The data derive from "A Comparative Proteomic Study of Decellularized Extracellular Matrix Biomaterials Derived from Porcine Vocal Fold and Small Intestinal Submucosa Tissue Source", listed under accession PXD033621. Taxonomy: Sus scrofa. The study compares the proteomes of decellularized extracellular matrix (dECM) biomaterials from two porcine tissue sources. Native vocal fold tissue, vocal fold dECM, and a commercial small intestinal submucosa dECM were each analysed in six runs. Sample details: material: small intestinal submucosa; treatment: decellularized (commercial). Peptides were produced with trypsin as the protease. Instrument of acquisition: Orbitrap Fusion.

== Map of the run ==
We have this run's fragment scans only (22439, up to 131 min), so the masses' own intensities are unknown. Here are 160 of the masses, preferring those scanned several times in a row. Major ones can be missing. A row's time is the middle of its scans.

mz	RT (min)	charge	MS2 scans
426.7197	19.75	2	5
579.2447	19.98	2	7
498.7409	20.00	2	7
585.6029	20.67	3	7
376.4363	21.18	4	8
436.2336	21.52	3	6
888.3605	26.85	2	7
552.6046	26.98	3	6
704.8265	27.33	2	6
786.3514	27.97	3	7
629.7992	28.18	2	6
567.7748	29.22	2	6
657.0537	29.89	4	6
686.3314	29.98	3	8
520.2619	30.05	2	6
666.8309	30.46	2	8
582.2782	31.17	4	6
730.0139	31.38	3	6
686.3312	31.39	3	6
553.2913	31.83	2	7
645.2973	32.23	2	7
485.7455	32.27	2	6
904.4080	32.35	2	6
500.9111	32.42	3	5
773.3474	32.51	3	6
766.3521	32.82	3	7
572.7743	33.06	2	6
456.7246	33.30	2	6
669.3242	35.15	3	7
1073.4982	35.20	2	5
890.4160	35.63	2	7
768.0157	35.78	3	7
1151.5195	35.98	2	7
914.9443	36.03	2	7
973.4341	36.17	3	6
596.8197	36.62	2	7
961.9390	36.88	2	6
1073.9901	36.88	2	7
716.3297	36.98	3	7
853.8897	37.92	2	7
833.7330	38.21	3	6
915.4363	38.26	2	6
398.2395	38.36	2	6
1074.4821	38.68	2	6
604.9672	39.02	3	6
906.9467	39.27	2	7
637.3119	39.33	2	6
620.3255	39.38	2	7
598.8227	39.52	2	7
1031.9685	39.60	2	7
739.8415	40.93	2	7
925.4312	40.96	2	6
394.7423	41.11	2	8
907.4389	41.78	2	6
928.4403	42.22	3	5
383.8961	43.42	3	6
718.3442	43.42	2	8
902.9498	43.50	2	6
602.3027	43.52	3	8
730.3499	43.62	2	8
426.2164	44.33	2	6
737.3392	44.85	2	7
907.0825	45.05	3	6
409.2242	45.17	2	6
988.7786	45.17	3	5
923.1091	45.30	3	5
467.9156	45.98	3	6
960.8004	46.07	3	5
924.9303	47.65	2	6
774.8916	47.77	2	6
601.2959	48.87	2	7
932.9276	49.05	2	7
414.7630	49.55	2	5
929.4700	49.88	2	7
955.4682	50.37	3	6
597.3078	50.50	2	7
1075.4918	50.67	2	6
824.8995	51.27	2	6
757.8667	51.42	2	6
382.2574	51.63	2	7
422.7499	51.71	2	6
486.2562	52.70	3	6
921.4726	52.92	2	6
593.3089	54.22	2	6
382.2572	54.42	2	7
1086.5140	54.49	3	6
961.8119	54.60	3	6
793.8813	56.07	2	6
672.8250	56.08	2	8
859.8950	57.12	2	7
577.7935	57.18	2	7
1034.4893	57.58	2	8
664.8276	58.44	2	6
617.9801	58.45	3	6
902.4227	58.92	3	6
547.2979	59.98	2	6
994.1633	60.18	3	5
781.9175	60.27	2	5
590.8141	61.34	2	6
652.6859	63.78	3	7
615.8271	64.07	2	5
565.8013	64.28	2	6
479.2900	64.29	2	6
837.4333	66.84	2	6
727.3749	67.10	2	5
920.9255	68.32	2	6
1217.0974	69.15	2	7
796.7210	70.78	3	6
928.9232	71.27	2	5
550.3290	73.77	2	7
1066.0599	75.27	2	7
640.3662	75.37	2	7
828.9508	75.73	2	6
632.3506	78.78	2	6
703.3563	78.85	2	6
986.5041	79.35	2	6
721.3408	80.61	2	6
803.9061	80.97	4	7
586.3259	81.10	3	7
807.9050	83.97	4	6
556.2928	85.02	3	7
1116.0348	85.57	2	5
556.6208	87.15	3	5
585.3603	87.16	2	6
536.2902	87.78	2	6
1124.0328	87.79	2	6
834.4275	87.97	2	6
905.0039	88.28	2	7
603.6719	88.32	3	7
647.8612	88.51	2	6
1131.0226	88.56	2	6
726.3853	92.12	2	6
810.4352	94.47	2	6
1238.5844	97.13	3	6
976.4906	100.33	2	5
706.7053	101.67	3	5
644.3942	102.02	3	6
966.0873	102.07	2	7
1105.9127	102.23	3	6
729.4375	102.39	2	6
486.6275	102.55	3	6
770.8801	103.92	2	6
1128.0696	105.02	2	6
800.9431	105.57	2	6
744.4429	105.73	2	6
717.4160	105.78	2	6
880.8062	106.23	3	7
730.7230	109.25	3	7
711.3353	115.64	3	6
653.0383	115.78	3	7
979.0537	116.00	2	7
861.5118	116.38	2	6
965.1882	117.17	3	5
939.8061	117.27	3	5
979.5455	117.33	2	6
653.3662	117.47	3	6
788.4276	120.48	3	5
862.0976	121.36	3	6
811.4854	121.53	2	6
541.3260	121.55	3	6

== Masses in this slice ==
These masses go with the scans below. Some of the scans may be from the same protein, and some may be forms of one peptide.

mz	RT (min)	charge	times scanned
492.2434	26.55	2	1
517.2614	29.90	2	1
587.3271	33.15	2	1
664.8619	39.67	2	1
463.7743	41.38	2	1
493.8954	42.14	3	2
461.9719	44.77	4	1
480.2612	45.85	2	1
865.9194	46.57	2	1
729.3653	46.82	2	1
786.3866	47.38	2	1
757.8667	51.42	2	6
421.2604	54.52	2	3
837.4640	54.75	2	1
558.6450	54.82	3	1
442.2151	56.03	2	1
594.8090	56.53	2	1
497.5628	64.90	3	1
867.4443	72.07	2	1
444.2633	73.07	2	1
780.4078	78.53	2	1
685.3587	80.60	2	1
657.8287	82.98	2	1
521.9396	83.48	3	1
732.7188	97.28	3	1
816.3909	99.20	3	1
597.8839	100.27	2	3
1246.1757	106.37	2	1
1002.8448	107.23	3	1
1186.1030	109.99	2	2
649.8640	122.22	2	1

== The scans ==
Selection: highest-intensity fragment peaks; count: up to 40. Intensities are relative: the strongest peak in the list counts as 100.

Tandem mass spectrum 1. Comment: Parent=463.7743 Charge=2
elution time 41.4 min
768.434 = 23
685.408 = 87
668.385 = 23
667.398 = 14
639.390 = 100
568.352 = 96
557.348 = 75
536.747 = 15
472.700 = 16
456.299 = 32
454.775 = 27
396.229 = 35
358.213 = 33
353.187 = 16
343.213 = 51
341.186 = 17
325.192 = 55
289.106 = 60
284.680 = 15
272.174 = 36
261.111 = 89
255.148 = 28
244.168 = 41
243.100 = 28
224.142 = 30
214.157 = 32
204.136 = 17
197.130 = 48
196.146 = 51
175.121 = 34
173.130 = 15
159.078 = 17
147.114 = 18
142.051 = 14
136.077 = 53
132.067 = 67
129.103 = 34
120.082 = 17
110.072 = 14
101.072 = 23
Best match: QLQTLAPR [firm, 99%]
Source protein: 5'-3' exonuclease PLD3 (A0A8D0RSP0)
Explained peaks: y1 175.121 | y2 272.174 | y3 343.213 | y4 456.299 | y5 557.348 | y6 685.408 | y2-NH3 255.148 | y6-H2O 667.398 | y6-NH3 668.385 | b2-H2O 224.142 | b3-NH3 353.187 | a1 101.072 | a2 214.157 | precursor-H2O++ 454.775

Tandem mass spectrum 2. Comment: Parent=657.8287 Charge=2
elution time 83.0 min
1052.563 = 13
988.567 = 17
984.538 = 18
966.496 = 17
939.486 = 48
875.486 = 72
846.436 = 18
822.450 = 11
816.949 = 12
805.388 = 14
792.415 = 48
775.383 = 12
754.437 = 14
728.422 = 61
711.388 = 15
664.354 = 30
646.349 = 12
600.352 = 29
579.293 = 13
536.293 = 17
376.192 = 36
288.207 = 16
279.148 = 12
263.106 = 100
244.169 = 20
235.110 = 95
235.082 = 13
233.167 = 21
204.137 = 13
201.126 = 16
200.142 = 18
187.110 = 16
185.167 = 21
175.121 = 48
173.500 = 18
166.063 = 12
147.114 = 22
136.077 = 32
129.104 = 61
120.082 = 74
Best match: DFLFQQTM[Oxidation]LR [firm, 99%]
Source protein: Lactoylglutathione lyase (GLO1, A0A8D1JND2)
Explained peaks: y1 175.121 | y2 288.207 | y4 536.293 | y5 664.354 | y6 792.415 | y7 939.486 | y8 1052.563 | b2 263.106 | b3 376.192 | y5-CH4SO 600.352 | y5-H2O 646.349 | y6-NH3 775.383 | y7-CH4SO 875.486 | y8-CH4SO 988.567 | a2 235.110 | immonium F 120.082

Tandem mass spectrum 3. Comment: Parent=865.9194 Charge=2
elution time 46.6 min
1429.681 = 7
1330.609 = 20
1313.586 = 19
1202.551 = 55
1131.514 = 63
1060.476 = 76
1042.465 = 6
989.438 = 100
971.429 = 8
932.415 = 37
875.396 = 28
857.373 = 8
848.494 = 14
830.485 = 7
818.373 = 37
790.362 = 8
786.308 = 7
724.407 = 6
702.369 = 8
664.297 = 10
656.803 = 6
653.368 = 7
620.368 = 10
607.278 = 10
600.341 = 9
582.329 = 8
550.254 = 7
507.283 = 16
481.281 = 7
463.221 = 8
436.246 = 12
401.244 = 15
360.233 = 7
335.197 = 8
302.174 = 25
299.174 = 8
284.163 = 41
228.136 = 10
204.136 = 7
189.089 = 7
Best match: TSIVQAAAGGGPGGGSGSN[Deamidated]GK [good, 90%]
Source protein: PDZ and LIM domain protein 7 (PDLIM7, A0A4X1SDF2)
Explained peaks: y2 204.136 | y5 463.221 | y6 550.254 | y7 607.278 | y8 664.297 | y10 818.373 | y11 875.396 | y12 932.415 | y13 989.438 | y14 1060.476 | y15 1131.514 | y16 1202.551 | y17 1330.609 | y18 1429.681 | b2 189.089 | b3 302.174 | b4 401.244 | b6 600.341 | y13-H2O 971.429 | y14-H2O 1042.465 | y17-NH3 1313.586 | y17-H2O++ 656.803 | b3-H2O 284.163 | b6-H2O 582.329 | b7-H2O 653.368 | b8-H2O 724.407 | int(VQ) 228.136 | int(VQA) 299.174

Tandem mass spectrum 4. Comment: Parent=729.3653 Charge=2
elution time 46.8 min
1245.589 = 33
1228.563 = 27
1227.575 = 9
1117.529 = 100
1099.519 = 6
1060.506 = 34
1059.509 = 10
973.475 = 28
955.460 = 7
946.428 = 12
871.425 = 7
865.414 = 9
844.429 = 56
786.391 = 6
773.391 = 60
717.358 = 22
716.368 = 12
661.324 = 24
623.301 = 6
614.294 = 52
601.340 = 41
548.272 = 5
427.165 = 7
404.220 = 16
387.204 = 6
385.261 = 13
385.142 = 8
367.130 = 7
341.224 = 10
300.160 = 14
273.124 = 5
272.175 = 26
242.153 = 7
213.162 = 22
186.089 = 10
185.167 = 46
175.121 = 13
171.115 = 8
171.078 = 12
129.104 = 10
Best match: VIQGSEAGDSELPR [firm, 99%]
Source protein: Synaptopodin-2 (SYNPO2, A0A4X1V8J5)
Explained peaks: y1 175.121 | y2 272.175 | y3 385.261 | y5 601.340 | y6 716.368 | y7 773.391 | y8 844.429 | y9 973.475 | y10 1060.506 | y11 1117.529 | y12 1245.589 | y12++ 623.301 | b2 213.162 | b3 341.224 | y9-H2O 955.460 | y11-H2O 1099.519 | y12-H2O 1227.575 | y12-NH3 1228.563 | y12-H2O++ 614.294 | a2 185.167 | int(QG) 186.089 | int(IQ) 242.153 | int(QGS) 273.124

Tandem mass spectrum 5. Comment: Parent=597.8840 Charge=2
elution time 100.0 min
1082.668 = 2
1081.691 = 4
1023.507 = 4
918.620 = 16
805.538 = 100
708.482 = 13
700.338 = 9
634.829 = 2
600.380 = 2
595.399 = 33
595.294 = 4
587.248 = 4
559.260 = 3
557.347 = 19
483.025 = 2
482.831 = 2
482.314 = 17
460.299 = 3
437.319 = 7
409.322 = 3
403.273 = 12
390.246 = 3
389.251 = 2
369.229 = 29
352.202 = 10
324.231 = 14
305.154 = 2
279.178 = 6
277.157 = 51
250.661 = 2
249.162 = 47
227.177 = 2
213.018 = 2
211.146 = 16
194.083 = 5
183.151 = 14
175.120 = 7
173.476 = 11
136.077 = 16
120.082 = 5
Best match: IYLPLLLPPR [firm, 99%]
Source protein: ATP synthase F(0) complex subunit 8 (MT-ATP8, Q35914)
Explained peaks: y1 175.120 | y3 369.229 | y4 482.314 | y5 595.399 | y6 708.482 | y7 805.538 | y7++ 403.273 | y8 918.620 | y9 1081.691 | b2 277.157 | b3 390.246 | b5 600.380 | y3-NH3 352.202 | a2 249.162 | int(LP-CO) 183.151 | int(LP) 211.146 | int(LL) 227.177 | int(LPL) 324.231 | int(LPLL) 437.319 | immonium Y 136.077

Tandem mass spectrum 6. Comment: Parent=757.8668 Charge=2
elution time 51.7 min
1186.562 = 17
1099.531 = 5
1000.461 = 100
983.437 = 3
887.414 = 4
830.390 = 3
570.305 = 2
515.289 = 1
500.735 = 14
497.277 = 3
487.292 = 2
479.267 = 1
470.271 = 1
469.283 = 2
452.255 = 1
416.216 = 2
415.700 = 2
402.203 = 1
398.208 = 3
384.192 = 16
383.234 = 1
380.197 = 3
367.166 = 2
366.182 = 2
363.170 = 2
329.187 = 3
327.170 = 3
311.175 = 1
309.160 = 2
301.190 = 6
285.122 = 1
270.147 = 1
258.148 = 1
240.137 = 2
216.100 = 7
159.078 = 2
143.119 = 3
Best match: none found

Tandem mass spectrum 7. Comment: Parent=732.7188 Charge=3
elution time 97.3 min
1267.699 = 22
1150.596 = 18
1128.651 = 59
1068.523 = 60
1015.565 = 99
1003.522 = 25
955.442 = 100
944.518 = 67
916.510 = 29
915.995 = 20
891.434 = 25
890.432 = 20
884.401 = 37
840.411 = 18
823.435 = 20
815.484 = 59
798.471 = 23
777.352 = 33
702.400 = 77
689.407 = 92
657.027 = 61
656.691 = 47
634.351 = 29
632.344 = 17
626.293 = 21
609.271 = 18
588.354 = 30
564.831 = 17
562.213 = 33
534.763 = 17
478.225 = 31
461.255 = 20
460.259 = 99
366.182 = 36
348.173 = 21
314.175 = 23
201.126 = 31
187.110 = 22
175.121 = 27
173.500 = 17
Best match: DIHQDFQALLAELNKPSTR [firm, 99%]
Source protein: Serpin family B member 9 (A0A8D1A0S4)
Explained peaks: y1 175.121 | y4 460.259 | y5 588.354 | y6 702.400 | y7 815.484 | y9 1015.565 | y10 1128.651 | y10++ 564.831 | y16++ 915.995 | y17+++ 656.691 | b3 366.182 | b5 609.271 | b7 884.401 | b8 955.442 | b8++ 478.225 | b9 1068.523 | b9++ 534.763 | b3-H2O 348.173 | a2 201.126 | int(LAE) 314.175 | y17+++ iso1 657.027

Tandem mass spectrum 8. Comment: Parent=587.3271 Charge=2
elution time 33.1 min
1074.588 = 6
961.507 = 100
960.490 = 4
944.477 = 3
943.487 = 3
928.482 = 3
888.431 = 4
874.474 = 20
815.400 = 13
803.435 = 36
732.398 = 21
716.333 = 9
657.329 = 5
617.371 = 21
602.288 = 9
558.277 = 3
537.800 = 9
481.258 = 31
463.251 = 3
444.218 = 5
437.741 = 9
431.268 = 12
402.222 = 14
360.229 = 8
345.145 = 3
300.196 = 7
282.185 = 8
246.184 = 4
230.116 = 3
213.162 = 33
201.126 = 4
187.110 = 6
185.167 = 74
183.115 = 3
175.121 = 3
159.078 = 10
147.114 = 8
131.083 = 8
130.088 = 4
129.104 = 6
Best match: VLSAADK[Carboxymethyl]ANVK [fair, 75%]
Source protein: Hemoglobin subunit alpha (HBA, P01965) (or a close relative), if the peptide is right
Explained peaks: y1 147.114 | y2 246.184 | y3 360.229 | y4 431.268 | y5 617.371 | y6 732.398 | y7 803.435 | y7++ 402.222 | y8 874.474 | y8++ 437.741 | y9 961.507 | y9++ 481.258 | y10 1074.588 | y10++ 537.800 | b2 213.162 | b3 300.196 | b9 928.482 | y1-H2O 129.104 | y1-NH3 130.088 | y9-NH3 944.477 | b3-H2O 282.185 | a2 185.167 | int(SA-CO) 131.083 | int(SA) 159.078 | int(LS-H2O) 183.115 | int(LS) 201.126 | int(SAA) 230.116 | int(SAAD) 345.145 | int(AADK[Carboxymethyl]) 444.218

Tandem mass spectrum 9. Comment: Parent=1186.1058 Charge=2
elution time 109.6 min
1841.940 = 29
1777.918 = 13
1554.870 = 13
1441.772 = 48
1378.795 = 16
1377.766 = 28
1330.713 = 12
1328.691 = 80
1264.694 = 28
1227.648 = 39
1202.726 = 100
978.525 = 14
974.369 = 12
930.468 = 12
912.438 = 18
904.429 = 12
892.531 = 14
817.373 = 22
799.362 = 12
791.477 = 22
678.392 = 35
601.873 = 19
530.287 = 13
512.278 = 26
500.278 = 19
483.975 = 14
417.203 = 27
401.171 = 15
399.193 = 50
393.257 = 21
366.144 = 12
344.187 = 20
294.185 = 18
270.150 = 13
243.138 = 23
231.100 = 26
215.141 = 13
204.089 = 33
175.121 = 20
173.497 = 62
Best match: SVTELN[Deamidated]GDIITSTM[Oxidation]TLGDIVFK [good, 90%]
Source protein: Fatty acid-binding protein, liver (FABP1, P49924)
Explained peaks: y2 294.185 | y3 393.257 | y6 678.392 | y7 791.477 | y8 892.531 | y11 1227.648 | y12 1328.691 | y13 1441.772 | y14 1554.870 | y17 1841.940 | b4 417.203 | b5 530.287 | b8 817.373 | b9 930.468 | y12-CH4SO 1264.694 | b3-H2O 270.150 | b4-H2O 399.193 | b5-H2O 512.278 | b8-H2O 799.362 | b9-H2O 912.438 | int(IT) 215.141 | int(TE) 231.100 | int(EL) 243.138 | int(TEL) 344.187 | int(LN[Deamidated]GD) 401.171

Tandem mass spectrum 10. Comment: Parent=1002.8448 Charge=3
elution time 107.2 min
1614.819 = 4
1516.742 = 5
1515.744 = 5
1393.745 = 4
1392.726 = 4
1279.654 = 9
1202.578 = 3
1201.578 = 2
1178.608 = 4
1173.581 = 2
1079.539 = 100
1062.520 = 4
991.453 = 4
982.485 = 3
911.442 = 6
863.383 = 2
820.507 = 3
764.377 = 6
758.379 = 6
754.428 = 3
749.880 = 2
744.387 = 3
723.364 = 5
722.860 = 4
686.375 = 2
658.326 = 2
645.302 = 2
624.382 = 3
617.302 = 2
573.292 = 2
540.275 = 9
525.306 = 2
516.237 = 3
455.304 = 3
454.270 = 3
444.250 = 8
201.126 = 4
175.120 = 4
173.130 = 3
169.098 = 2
Best match: SLAEDFAEQPIKDAVITVPAFFNQAER [firm, 99%]
Source protein: Hypoxia up-regulated protein 1 (HYOU1, A0A8D1FU70)
Explained peaks: y1 175.120 | y5 617.302 | y6 764.377 | y7 911.442 | y8 982.485 | y9 1079.539 | y9++ 540.275 | y10 1178.608 | y11 1279.654 | y12 1392.726 | b2 201.126 | b5 516.237 | b8 863.383 | b9 991.453 | b11 1201.578 | b13++ 722.860 | b14 1515.744 | b14++ 758.379 | b15 1614.819 | y9-NH3 1062.520 | b6-H2O 645.302 | a2 173.130 | int(PA) 169.098 | int(PIKD) 454.270 | int(PIKDA) 525.306 | int(PIKDAV) 624.382 | b13++ iso1 723.364 | b11 iso1 1202.578 | b14 iso1 1516.742

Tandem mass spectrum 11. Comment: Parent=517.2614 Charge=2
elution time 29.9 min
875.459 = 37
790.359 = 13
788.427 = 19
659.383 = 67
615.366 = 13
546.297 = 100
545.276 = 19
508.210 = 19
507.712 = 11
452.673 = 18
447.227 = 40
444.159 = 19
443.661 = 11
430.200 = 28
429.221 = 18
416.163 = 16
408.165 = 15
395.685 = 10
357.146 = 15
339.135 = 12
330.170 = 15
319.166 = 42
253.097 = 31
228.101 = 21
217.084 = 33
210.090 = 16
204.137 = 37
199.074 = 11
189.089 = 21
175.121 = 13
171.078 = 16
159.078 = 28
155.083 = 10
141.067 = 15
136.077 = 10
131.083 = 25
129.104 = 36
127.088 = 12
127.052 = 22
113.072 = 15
Best match: GTSEIVQN[Deamidated]GK [firm, 99%]
Source protein: Fatty acid-binding protein, liver (FABP1, P49924)
Explained peaks: y2 204.137 | y3 319.166 | y4 447.227 | y5 546.297 | y6 659.383 | y7 788.427 | y8 875.459 | b2 159.078 | y1-H2O 129.104 | y4-NH3 430.200 | b2-H2O 141.067 | b3-H2O 228.101 | b4-H2O 357.146 | a2 131.083 | int(TS-H2O) 171.078 | int(TS) 189.089 | int(SE-H2O) 199.074 | int(SE) 217.084 | int(SEI) 330.170

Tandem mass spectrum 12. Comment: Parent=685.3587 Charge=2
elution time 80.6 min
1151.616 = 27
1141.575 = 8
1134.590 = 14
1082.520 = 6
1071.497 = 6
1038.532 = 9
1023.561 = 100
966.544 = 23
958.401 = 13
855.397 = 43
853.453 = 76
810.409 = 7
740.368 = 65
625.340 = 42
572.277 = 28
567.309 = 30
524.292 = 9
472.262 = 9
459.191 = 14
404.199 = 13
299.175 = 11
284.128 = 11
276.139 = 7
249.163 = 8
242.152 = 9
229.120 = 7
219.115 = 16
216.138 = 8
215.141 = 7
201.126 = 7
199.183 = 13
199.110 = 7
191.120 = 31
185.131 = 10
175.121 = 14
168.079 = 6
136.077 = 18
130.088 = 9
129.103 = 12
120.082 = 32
Best match: AFQGLLDTYSVR [firm, 99%]
Source protein: Nicotinate phosphoribosyltransferase (A0A480KYX1)
Explained peaks: y1 175.121 | y4 524.292 | y5 625.340 | y6 740.368 | y7 853.453 | y8 966.544 | y9 1023.561 | y10 1151.616 | b2 219.115 | b4 404.199 | y10-NH3 1134.590 | y10-H2O++ 567.309 | a2 191.120 | int(LD-CO) 201.126 | int(LD) 229.120 | int(FQ) 276.139 | int(QGL) 299.175 | immonium F 120.082 | immonium Y 136.077

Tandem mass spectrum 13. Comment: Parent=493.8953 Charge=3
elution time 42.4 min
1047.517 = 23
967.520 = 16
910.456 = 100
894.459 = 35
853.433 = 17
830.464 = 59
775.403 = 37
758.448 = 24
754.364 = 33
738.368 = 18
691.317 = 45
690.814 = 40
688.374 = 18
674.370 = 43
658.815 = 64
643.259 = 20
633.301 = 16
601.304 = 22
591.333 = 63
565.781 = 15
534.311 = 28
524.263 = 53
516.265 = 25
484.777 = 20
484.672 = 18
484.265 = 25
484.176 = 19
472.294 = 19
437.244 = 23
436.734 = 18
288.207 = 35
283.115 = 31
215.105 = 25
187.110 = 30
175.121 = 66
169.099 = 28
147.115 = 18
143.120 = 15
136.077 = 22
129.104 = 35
Best match: VDAM[Dioxidation]HGVM[Oxidation]GPYVR [good, 90%]
Source protein: Phosphoglucomutase 5 (PGM5, A0A4X1W5I4)
Explained peaks: y1 175.121 | y4 534.311 | y5 591.333 | y6 738.368 | y8 894.459 | y9++ 516.265 | y11++ 633.301 | y12++ 690.814 | b2 215.105 | b6 643.259 | y6-CH4SO 674.370 | y8-CH4SO 830.464 | y9-CH4SO 967.520 | y9-CH4SO++ 484.265 | y11-CH4SO++ 601.304 | y12-CH4SO++ 658.815 | a2 187.110 | immonium Y 136.077 | y12++ iso1 691.317

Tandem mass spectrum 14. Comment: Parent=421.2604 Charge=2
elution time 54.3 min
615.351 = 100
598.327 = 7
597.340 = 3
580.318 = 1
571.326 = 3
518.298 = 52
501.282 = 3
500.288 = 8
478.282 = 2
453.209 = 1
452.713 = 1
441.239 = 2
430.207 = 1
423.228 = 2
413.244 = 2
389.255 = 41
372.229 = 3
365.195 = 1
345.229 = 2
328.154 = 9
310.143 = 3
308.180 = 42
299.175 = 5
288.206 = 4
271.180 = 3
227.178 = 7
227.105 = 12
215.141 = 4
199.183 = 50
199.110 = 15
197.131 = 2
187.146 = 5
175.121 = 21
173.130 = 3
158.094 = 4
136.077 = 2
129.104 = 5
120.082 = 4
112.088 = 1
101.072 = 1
Best match: LLPETLR [firm, 98%]
Source protein: Serpin domain-containing protein (LOC396684, F1SCC7)
Explained peaks: y1 175.121 | y2 288.206 | y3 389.255 | y4 518.298 | y5 615.351 | y5++ 308.180 | b2 227.178 | y1-NH3 158.094 | y2-NH3 271.180 | y3-NH3 372.229 | y4-H2O 500.288 | y5-H2O 597.340 | y5-NH3 598.327 | y5-H2O++ 299.175 | a2 199.183 | int(TL-CO) 187.146 | int(TL-H2O) 197.131 | int(PE-CO) 199.110 | int(TL) 215.141 | int(PE) 227.105 | int(PET-H2O) 310.143 | int(PET) 328.154 | int(LPET) 441.239 | immonium R-NH3 112.088

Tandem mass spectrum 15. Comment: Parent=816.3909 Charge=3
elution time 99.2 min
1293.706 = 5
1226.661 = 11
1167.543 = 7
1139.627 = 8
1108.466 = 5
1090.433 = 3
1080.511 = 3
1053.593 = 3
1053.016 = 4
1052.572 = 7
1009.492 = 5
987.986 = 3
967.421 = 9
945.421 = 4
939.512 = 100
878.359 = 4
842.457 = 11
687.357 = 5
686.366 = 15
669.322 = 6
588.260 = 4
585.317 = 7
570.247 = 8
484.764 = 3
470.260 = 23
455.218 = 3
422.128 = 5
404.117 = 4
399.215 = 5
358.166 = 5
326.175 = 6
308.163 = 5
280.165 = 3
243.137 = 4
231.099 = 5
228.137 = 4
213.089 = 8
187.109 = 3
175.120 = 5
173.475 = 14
Best match: no confident match

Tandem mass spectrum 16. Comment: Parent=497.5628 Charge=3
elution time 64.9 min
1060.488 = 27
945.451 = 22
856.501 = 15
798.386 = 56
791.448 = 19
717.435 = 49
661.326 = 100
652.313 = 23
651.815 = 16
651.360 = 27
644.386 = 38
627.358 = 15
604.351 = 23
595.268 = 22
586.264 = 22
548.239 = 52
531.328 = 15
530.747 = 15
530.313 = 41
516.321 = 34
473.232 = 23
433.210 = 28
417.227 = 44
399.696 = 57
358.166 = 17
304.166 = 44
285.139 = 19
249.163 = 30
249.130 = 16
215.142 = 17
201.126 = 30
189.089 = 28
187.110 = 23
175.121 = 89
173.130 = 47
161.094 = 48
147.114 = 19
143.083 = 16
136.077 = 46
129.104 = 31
Best match: TSLEDFHLDEER [firm, 99%]
Source protein: Serpin family F member 1 (A0A8D1K1R0)
Explained peaks: y1 175.121 | y2 304.166 | y3 433.210 | y4 548.239 | y5 661.326 | y6 798.386 | y6++ 399.696 | y7 945.451 | y7++ 473.232 | y8 1060.488 | y8++ 530.747 | y9++ 595.268 | y10++ 651.815 | b2 189.089 | y9-H2O++ 586.264 | a2 161.094 | int(SL-CO) 173.130 | int(SL) 201.126 | int(FH) 285.139 | int(LED) 358.166 | y10++ iso1 652.313

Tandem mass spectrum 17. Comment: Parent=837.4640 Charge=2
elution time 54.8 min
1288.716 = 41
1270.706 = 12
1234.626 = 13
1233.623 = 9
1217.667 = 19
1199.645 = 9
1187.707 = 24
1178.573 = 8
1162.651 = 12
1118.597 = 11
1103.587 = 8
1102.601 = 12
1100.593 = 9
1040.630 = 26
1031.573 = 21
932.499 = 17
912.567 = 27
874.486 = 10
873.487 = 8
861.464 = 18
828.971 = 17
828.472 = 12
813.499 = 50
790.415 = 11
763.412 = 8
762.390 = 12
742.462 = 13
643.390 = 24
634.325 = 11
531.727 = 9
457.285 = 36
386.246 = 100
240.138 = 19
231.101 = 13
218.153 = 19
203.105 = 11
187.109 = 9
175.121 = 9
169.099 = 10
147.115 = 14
Best match: KTEQFQVAVSVAPAAK [firm, 99%]
Source protein: Inter-alpha-trypsin inhibitor heavy chain H4 (ITIH4, P79263)
Explained peaks: y1 147.115 | y2 218.153 | y4 386.246 | y5 457.285 | y7 643.390 | y8 742.462 | y9 813.499 | y10 912.567 | y11 1040.630 | y12 1187.707 | b5 634.325 | b6 762.390 | b7 861.464 | b8 932.499 | b9 1031.573 | b10 1118.597 | b11 1217.667 | b12 1288.716 | b10-H2O 1100.593 | b11-H2O 1199.645 | b12-H2O 1270.706 | precursor-H2O++ 828.472 | precursor-NH3++ 828.971 | int(AP) 169.099 | int(VS) 187.109 | int(TE-CO) 203.105 | int(TE) 231.101 | int(APA) 240.138

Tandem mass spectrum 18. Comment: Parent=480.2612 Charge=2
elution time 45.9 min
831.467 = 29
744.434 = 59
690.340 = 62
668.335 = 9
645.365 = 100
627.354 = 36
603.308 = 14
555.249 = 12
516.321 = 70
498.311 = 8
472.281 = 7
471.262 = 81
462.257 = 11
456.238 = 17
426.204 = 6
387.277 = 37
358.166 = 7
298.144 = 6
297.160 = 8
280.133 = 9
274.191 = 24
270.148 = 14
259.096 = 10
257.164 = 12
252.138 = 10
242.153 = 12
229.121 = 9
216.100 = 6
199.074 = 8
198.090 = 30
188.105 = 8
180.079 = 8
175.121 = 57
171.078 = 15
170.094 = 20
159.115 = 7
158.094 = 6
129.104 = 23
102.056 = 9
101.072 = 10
Best match: QSVEEIVR [firm, 99%]
Source protein: Phosphoglucomutase 5 (PGM5, A0A4X1W5I4)
Explained peaks: y1 175.121 | y2 274.191 | y3 387.277 | y4 516.321 | y5 645.365 | y6 744.434 | y7 831.467 | b2 216.100 | y1-NH3 158.094 | y2-NH3 257.164 | y4-H2O 498.311 | y5-H2O 627.354 | b2-H2O 198.090 | b2-NH3 199.074 | b3-H2O 297.160 | b3-NH3 298.144 | b4-H2O 426.204 | b5-H2O 555.249 | b6-H2O 668.335 | a1 101.072 | a2 188.105 | precursor-H2O++ 471.262 | int(VE) 229.121 | int(EE) 259.096 | int(VEE) 358.166 | immonium E 102.056

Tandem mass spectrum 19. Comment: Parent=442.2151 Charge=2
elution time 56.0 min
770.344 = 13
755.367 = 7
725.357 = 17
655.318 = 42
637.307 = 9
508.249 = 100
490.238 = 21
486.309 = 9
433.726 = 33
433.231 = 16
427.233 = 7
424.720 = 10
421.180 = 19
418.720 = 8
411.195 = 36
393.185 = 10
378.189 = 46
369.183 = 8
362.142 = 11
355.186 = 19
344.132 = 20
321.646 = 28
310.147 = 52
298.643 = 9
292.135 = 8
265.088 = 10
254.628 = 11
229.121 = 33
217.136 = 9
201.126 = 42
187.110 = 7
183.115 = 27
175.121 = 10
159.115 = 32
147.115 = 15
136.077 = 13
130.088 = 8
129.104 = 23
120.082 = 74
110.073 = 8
Best match: LDFPTM[Dioxidation]K [good, 90%]
Source protein: Lactoylglutathione lyase (GLO1, A0A8D1JND2)
Explained peaks: y1 147.115 | y2 310.147 | y3 411.195 | y4 508.249 | y4++ 254.628 | y5 655.318 | y6 770.344 | b2 229.121 | y1-H2O 129.104 | y1-NH3 130.088 | y2-H2O 292.135 | y3-H2O 393.185 | y4-H2O 490.238 | y5-H2O 637.307 | a2 201.126 | int(TM[Dioxidation]) 265.088 | int(PTM[Dioxidation]-H2O) 344.132 | int(PTM[Dioxidation]) 362.142 | immonium F 120.082

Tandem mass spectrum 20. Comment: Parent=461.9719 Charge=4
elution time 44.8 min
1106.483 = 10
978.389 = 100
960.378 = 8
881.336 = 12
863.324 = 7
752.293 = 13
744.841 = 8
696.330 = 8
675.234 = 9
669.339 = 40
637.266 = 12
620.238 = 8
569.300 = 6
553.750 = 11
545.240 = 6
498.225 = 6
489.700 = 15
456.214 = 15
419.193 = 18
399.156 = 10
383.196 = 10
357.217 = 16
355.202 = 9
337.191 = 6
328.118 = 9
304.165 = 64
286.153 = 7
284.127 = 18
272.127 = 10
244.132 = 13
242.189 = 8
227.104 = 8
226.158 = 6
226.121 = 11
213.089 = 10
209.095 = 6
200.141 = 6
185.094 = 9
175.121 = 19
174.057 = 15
Best match: IKDPDAVKPEDW[Dioxidation]DER [good, 90%]
Source protein: Calreticulin (CALR, P28491)
Explained peaks: y1 175.121 | y2 304.165 | y3 419.193 | y4 637.266 | y5 752.293 | y6 881.336 | y7 978.389 | y7++ 489.700 | y8 1106.483 | y8++ 553.750 | y12++ 744.841 | b2 242.189 | b3 357.217 | b5 569.300 | y2-H2O 286.153 | y4-NH3 620.238 | y6-H2O 863.324 | y7-H2O 960.378 | y8-NH3++ 545.240 | int(DP-CO) 185.094 | int(PE-H2O) 209.095 | int(DP) 213.089 | int(KP) 226.158 | int(PE) 227.104 | int(KD) 244.132 | int(PDA) 284.127 | int(DPD) 328.118 | int(KPE-H2O) 337.191 | int(KPE) 355.202 | int(PDAV) 383.196 | int(DPDA) 399.156 | int(KDPD) 456.214 | int(PEDW[Dioxidation]D) 675.234

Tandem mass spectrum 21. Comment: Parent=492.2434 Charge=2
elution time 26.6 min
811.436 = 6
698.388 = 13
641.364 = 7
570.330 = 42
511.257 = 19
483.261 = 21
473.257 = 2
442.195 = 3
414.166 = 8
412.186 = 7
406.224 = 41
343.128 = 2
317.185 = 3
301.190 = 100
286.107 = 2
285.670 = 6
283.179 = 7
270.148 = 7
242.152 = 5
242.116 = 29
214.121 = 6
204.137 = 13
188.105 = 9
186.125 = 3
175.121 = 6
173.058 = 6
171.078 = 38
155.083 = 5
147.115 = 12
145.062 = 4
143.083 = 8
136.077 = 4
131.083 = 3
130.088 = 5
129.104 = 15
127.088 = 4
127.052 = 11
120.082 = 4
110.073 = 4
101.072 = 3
Best match: GDP[Oxidation]GAP[Oxidation]GVPGK [fair, 75%]
Source protein: Collagen type IV alpha 1 chain (COL4A1, A0A8D1P524), if the peptide is right
Explained peaks: y1 147.115 | y2 204.137 | y3 301.190 | y6 570.330 | y6++ 285.670 | y7 641.364 | y8 698.388 | y9 811.436 | y9++ 406.224 | b2 173.058 | b3 286.107 | b4 343.128 | b5 414.166 | y1-H2O 129.104 | y1-NH3 130.088 | y2-H2O 186.125 | y3-H2O 283.179 | a2 145.062 | int(PG-CO) 127.088 | int(P[Oxidation]G-CO) 143.083 | int(PG) 155.083 | int(P[Oxidation]G) 171.078 | int(P[Oxidation]GA) 242.116 | int(P[Oxidation]GV) 270.148 | int(P[Oxidation]GAP[Oxidation]G) 412.186 | int(P[Oxidation]GAP[Oxidation]GV) 511.257

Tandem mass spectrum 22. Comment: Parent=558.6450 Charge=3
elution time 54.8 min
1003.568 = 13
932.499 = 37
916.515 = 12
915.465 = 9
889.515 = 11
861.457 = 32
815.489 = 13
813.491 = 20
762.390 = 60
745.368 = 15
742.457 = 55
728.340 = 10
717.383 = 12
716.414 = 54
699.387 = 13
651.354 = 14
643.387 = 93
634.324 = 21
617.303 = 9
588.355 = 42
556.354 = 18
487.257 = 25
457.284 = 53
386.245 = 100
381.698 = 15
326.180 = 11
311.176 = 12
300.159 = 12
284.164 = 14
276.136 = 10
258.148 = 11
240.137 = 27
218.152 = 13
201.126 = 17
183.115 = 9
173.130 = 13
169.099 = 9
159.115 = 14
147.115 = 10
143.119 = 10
The same neutral mass as scan 17, at another charge and at about the same time. Shared peaks include that scan's b8, y1, y2, y4, y5, y7, y8 and y9.
Best match: KTEQFQVAVSVAPAAK [firm, 99%]
Source protein: Inter-alpha-trypsin inhibitor heavy chain H4 (ITIH4, P79263)
Explained peaks: y1 147.115 | y2 218.152 | y4 386.245 | y5 457.284 | y6 556.354 | y7 643.387 | y8 742.457 | y9 813.491 | b4 487.257 | b5 634.324 | b6 762.390 | b6++ 381.698 | b7 861.457 | b8 932.499 | y2-NH3 201.126 | b5-NH3 617.303 | b6-NH3 745.368 | b8-NH3 915.465 | int(AP) 169.099 | int(APA) 240.137 | int(AVS) 258.148 | int(QF) 276.136 | int(APAA) 311.176
Probably co-isolated: LSTVQGIVGSR [z=2] - y6 588.355 | y7 716.414 | y8 815.489 | y10 1003.568

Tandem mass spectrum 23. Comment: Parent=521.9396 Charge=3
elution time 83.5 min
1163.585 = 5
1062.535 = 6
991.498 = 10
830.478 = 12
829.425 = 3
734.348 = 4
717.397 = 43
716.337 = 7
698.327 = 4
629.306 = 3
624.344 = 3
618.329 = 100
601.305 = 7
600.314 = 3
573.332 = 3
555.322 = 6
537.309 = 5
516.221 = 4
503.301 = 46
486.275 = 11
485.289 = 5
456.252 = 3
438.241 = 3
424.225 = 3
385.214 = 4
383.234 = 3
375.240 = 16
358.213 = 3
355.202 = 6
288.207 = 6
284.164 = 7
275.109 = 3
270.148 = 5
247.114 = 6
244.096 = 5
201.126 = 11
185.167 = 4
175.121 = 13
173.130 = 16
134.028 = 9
Best match: VTSLTAC[Carboxymethyl]LVDQSLR [firm, 99%]
Source protein: Thy-1 membrane glycoprotein (THY1, A0A287B2P9)
Explained peaks: y1 175.121 | y2 288.207 | y3 375.240 | y4 503.301 | y5 618.329 | y6 717.397 | y7 830.478 | y8 991.498 | y9 1062.535 | y10 1163.585 | b2 201.126 | b6 573.332 | b7 734.348 | y3-NH3 358.213 | y4-H2O 485.289 | y4-NH3 486.275 | y5-H2O 600.314 | y5-NH3 601.305 | b3-H2O 270.148 | b4-H2O 383.234 | b6-H2O 555.322 | b7-H2O 716.337 | b8-H2O 829.425 | a2 173.130 | int(DQ) 244.096 | int(C[Carboxymethyl]L-CO) 247.114 | int(C[Carboxymethyl]L) 275.109 | int(LVDQ) 456.252

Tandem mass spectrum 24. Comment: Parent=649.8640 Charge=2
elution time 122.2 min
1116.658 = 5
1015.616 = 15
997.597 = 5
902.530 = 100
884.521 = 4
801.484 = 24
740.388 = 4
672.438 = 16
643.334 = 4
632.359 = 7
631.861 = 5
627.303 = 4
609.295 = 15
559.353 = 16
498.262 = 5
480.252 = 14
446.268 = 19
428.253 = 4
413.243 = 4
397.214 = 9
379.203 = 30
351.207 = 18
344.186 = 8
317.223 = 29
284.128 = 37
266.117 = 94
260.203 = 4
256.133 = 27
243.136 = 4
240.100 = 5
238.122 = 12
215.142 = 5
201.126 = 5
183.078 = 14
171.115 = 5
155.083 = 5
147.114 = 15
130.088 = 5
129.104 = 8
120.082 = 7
Best match: [Formyl]-GPTLTELLEGLK [good, 90%]
Source protein: Serpin domain-containing protein (LOC396684, F1SCC7)
Explained peaks: y1 147.114 | y2 260.203 | y3 317.223 | y4 446.268 | y5 559.353 | y6 672.438 | y7 801.484 | y8 902.530 | y9 1015.616 | y10 1116.658 | b2 183.078 | b3 284.128 | b4 397.214 | b5 498.262 | b6 627.303 | b7 740.388 | y1-H2O 129.104 | y1-NH3 130.088 | y4-H2O 428.253 | y8-H2O 884.521 | y9-H2O 997.597 | b3-H2O 266.117 | b4-H2O 379.203 | b5-H2O 480.252 | b6-H2O 609.295 | a2 155.083 | a3 256.133 | int(GL) 171.115 | int(TL) 215.142 | int(EL) 243.136 | int(LTE) 344.186 | int(PTLT) 413.243

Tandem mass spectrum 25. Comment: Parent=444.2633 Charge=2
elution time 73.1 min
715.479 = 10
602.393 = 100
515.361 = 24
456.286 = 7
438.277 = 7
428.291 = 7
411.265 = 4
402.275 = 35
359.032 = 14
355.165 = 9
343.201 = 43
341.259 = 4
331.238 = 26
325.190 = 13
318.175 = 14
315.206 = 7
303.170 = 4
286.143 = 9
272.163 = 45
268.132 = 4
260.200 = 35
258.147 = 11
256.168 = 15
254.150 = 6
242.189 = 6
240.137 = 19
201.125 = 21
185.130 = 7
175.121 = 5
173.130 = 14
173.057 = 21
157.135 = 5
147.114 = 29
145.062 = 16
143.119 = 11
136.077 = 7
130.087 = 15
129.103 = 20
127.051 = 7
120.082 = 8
Best match: no reliable match

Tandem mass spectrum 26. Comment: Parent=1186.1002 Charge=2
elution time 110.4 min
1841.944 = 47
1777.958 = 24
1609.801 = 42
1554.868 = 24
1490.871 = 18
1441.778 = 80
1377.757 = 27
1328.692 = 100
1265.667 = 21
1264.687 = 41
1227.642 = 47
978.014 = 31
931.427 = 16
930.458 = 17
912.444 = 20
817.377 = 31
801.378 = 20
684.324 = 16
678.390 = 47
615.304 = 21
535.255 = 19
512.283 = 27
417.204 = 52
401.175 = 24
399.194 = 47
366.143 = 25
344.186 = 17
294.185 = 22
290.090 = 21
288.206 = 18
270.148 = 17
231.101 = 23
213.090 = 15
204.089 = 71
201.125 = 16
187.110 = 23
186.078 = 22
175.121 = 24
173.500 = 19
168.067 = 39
The same precursor as scan 9. Shared peaks include scan 9's b9, y2, y6, y11, y12, y13, y14 and y17.
Best match: SVTELN[Deamidated]GDIITSTM[Oxidation]TLGDIVFK [good, 85%]
Source protein: Fatty acid-binding protein, liver (FABP1, P49924)
Explained peaks: y2 294.185 | y6 678.390 | y11 1227.642 | y12 1328.692 | y13 1441.778 | y14 1554.868 | y17 1841.944 | y18++ 978.014 | b2 187.110 | b4 417.204 | b9 930.458 | y12-CH4SO 1264.687 | y14-CH4SO 1490.871 | b3-H2O 270.148 | b4-H2O 399.194 | b5-H2O 512.283 | b7-H2O 684.324 | b9-H2O 912.444 | int(VT) 201.125 | int(TE-H2O) 213.090 | int(TE) 231.101 | int(TEL) 344.186

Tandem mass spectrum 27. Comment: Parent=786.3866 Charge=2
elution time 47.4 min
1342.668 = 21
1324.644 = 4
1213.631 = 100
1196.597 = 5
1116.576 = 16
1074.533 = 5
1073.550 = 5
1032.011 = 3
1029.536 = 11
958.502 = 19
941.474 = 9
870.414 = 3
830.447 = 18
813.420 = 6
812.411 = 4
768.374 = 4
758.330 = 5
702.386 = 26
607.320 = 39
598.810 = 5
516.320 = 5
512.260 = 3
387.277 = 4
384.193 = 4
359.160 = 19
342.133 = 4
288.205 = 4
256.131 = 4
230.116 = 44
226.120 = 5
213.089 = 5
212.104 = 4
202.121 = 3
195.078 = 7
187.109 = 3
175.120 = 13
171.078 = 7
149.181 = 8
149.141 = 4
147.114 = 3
Best match: TQEPSAQQGEEVLR [firm, 99%]
Source protein: 5'-3' exonuclease PLD3 (A0A8D0RSP0)
Explained peaks: y1 175.120 | y2 288.205 | y3 387.277 | y4 516.320 | y6 702.386 | y7 830.447 | y8 958.502 | y9 1029.536 | y10 1116.576 | y11 1213.631 | y11++ 607.320 | y12 1342.668 | b2 230.116 | b3 359.160 | b8 870.414 | y7-NH3 813.420 | y8-NH3 941.474 | y11-NH3 1196.597 | y11-NH3++ 598.810 | y12-H2O 1324.644 | b2-H2O 212.104 | b2-NH3 213.089 | b3-NH3 342.133 | a2 202.121 | int(PSA) 256.131 | int(PSAQ) 384.193

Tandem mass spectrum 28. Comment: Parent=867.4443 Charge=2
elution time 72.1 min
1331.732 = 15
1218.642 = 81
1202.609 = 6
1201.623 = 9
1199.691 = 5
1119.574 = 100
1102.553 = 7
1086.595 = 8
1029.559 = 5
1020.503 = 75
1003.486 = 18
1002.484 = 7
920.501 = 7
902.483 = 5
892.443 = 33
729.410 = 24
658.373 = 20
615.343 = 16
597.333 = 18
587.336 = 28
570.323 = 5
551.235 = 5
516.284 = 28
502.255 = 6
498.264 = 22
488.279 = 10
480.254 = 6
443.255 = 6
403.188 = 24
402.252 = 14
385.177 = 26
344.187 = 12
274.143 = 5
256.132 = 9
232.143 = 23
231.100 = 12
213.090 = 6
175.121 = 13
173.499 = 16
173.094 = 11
Best match: TATEIVVQM[Dioxidation]AAANGIGR [good, 90%]
Source protein: Phosphoglucomutase 5 (PGM5, A0A4X1W5I4)
Explained peaks: y1 175.121 | y2 232.143 | y4 402.252 | y6 587.336 | y7 658.373 | y8 729.410 | y9 892.443 | y10 1020.503 | y11 1119.574 | y12 1218.642 | y13 1331.732 | b2 173.094 | b3 274.143 | b4 403.188 | b6 615.343 | y11-NH3 1102.553 | y12-NH3 1201.623 | b3-H2O 256.132 | b4-H2O 385.177 | b5-H2O 498.264 | b6-H2O 597.333 | int(TE-H2O) 213.090 | int(TE) 231.100 | int(TEI) 344.187 | int(TEIV) 443.255

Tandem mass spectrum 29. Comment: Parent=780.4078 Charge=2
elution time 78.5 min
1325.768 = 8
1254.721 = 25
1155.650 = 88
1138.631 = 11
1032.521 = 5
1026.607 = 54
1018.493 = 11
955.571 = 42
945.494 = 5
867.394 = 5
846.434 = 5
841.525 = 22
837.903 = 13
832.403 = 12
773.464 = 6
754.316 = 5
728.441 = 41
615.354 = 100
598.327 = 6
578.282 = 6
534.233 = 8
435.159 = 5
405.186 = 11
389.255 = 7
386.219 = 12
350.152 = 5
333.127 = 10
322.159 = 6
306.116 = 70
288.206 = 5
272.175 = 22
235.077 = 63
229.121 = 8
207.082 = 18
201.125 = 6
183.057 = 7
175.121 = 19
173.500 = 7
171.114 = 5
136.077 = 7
Relative to scan 14, this peptide measures about 718.29 Da heavier. Shared peaks include scan 14's y1, y2, y3 and y5.
Best match: M[Dioxidation]AAVEANLLPETLR [good, 85%]
Source protein: Serpin domain-containing protein (LOC396684, F1SCC7)
Explained peaks: y1 175.121 | y2 288.206 | y3 389.255 | y5 615.354 | y6 728.441 | y7 841.525 | y8 955.571 | y9 1026.607 | y10 1155.650 | y11 1254.721 | y12 1325.768 | b2 235.077 | b3 306.116 | b4 405.186 | b5 534.233 | b8 832.403 | y5-NH3 598.327 | y10-NH3 1138.631 | a2 207.082 | int(AV) 171.114 | int(VE-CO) 201.125 | int(VE) 229.121

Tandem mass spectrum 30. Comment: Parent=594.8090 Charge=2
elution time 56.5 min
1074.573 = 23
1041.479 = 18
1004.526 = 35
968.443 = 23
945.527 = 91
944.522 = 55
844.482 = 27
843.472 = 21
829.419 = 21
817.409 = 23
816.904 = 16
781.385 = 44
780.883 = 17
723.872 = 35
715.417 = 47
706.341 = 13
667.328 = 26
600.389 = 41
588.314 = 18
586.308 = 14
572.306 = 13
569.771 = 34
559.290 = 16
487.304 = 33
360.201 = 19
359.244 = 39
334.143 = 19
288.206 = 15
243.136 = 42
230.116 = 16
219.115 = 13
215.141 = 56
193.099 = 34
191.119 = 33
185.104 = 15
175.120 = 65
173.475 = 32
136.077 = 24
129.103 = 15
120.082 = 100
Best match: no peptide assigned

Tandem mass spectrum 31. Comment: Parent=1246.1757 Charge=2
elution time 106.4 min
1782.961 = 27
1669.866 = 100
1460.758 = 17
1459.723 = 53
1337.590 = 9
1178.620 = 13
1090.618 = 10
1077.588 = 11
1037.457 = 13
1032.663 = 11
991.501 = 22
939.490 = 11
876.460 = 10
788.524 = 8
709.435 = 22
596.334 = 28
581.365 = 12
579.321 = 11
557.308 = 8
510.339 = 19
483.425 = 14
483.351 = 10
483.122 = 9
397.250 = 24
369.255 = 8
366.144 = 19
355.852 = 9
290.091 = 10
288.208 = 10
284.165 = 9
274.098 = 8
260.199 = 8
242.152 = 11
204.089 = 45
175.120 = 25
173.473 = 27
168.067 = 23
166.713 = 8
Best match: IQAPSVILPLPGQSVDQLC[Carboxymethyl]VDLK [good, 90%]
Source protein: Inter-alpha-trypsin inhibitor heavy chain H4 (ITIH4, P79263)
Explained peaks: y2 260.199 | y7 876.460 | y8 991.501 | y13 1459.723 | y15 1669.866 | y16 1782.961 | b2 242.152 | b6 596.334 | b7 709.435 | b10 1032.663 | b6-NH3 579.321 | int(PSV) 284.165 | int(PSVI) 397.250

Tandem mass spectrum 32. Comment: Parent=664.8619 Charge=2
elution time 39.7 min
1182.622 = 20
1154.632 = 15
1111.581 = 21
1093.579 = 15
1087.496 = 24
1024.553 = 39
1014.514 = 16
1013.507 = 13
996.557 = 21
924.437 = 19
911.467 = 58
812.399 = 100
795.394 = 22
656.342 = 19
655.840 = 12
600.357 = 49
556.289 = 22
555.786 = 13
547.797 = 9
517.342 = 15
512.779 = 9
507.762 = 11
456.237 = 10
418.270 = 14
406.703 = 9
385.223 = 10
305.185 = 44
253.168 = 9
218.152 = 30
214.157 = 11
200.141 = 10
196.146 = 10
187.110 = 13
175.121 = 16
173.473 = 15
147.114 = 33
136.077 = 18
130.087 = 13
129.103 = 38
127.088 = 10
Best match: LRDQSPDVLSAK [firm, 99%]
Source protein: Inter-alpha-trypsin inhibitor heavy chain H4 (ITIH4, P79263)
Explained peaks: y1 147.114 | y2 218.152 | y3 305.185 | y4 418.270 | y5 517.342 | b3 385.223 | b7 812.399 | b7++ 406.703 | b8 911.467 | b8++ 456.237 | b9 1024.553 | b9++ 512.779 | b10 1111.581 | b11 1182.622 | y1-H2O 129.103 | y1-NH3 130.087 | y2-H2O 200.141 | b2-NH3 253.168 | b10-H2O 1093.579 | a9 996.557 | a11 1154.632

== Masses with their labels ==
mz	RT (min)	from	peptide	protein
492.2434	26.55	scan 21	GDP[Oxidation]GAP[Oxidation]GVPGK (uncertain)	COL4A1, if the peptide is right
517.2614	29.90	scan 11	GTSEIVQN[Deamidated]GK	FABP1
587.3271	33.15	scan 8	VLSAADK[Carboxymethyl]ANVK (uncertain)	HBA (or a close relative), if the peptide is right
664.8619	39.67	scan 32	LRDQSPDVLSAK	ITIH4
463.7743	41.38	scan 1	QLQTLAPR	5'-3' exonuclease PLD3 (A0A8D0RSP0)
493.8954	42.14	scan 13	VDAM[Dioxidation]HGVM[Oxidation]GPYVR	PGM5
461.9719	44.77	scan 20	IKDPDAVKPEDW[Dioxidation]DER	CALR
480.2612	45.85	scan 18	QSVEEIVR	PGM5
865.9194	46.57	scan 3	TSIVQAAAGGGPGGGSGSN[Deamidated]GK	PDLIM7
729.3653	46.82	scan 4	VIQGSEAGDSELPR	SYNPO2
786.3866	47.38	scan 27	TQEPSAQQGEEVLR	5'-3' exonuclease PLD3 (A0A8D0RSP0)
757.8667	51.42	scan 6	no label	-
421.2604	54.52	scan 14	LLPETLR	Serpin domain-containing protein (F1SCC7)
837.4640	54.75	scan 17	KTEQFQVAVSVAPAAK	ITIH4
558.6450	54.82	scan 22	KTEQFQVAVSVAPAAK	ITIH4
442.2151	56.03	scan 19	LDFPTM[Dioxidation]K	GLO1
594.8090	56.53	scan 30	no label	-
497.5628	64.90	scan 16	TSLEDFHLDEER	Serpin family F member 1 (A0A8D1K1R0)
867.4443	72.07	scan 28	TATEIVVQM[Dioxidation]AAANGIGR	PGM5
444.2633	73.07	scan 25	no label	-
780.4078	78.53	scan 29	M[Dioxidation]AAVEANLLPETLR	Serpin domain-containing protein (F1SCC7)
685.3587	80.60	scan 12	AFQGLLDTYSVR	Nicotinate phosphoribosyltransferase (A0A480KYX1)
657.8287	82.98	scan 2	DFLFQQTM[Oxidation]LR	GLO1
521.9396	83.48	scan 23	VTSLTAC[Carboxymethyl]LVDQSLR	THY1
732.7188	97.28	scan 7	DIHQDFQALLAELNKPSTR	Serpin family B member 9 (A0A8D1A0S4)
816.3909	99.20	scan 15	no label	-
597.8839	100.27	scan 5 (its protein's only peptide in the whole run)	IYLPLLLPPR	MT-ATP8 (rests on one peptide)
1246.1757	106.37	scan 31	IQAPSVILPLPGQSVDQLC[Carboxymethyl]VDLK	ITIH4
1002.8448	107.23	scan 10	SLAEDFAEQPIKDAVITVPAFFNQAER	HYOU1
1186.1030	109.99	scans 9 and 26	SVTELN[Deamidated]GDIITSTM[Oxidation]TLGDIVFK	FABP1
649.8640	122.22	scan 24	[Formyl]-GPTLTELLEGLK	Serpin domain-containing protein (F1SCC7)

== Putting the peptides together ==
- Scans 1 and 27: 2 peptides of 5'-3' exonuclease PLD3 (A0A8D0RSP0). These scans cover residues 136-157 of its 519 residues.
- Scans 2 and 19: 2 peptides of Lactoylglutathione lyase (GLO1, A0A8D1JND2). These scans cover residues 29-38 and 61-67 of its 253 residues.
- Scans 9, 11 and 26: 2 peptides of Fatty acid-binding protein, liver (FABP1, P49924). These scans cover residues 37-46 and 100-121 of its 127 residues.
- Scans 13, 18 and 28: 3 peptides of Phosphoglucomutase 5 (PGM5, A0A4X1W5I4). These scans cover residues 74-90, 227-239 and 412-419 of its 567 residues.
- Scans 14, 24 and 29: 3 peptides of Serpin domain-containing protein (LOC396684, F1SCC7). These scans cover residues 136-147 and 315-328 of its 451 residues.
- Scans 17, 22, 31 and 32: 3 peptides of Inter-alpha-trypsin inhibitor heavy chain H4 (ITIH4, P79263). These scans cover residues 122-137, 493-504 and 720-742 of its 921 residues.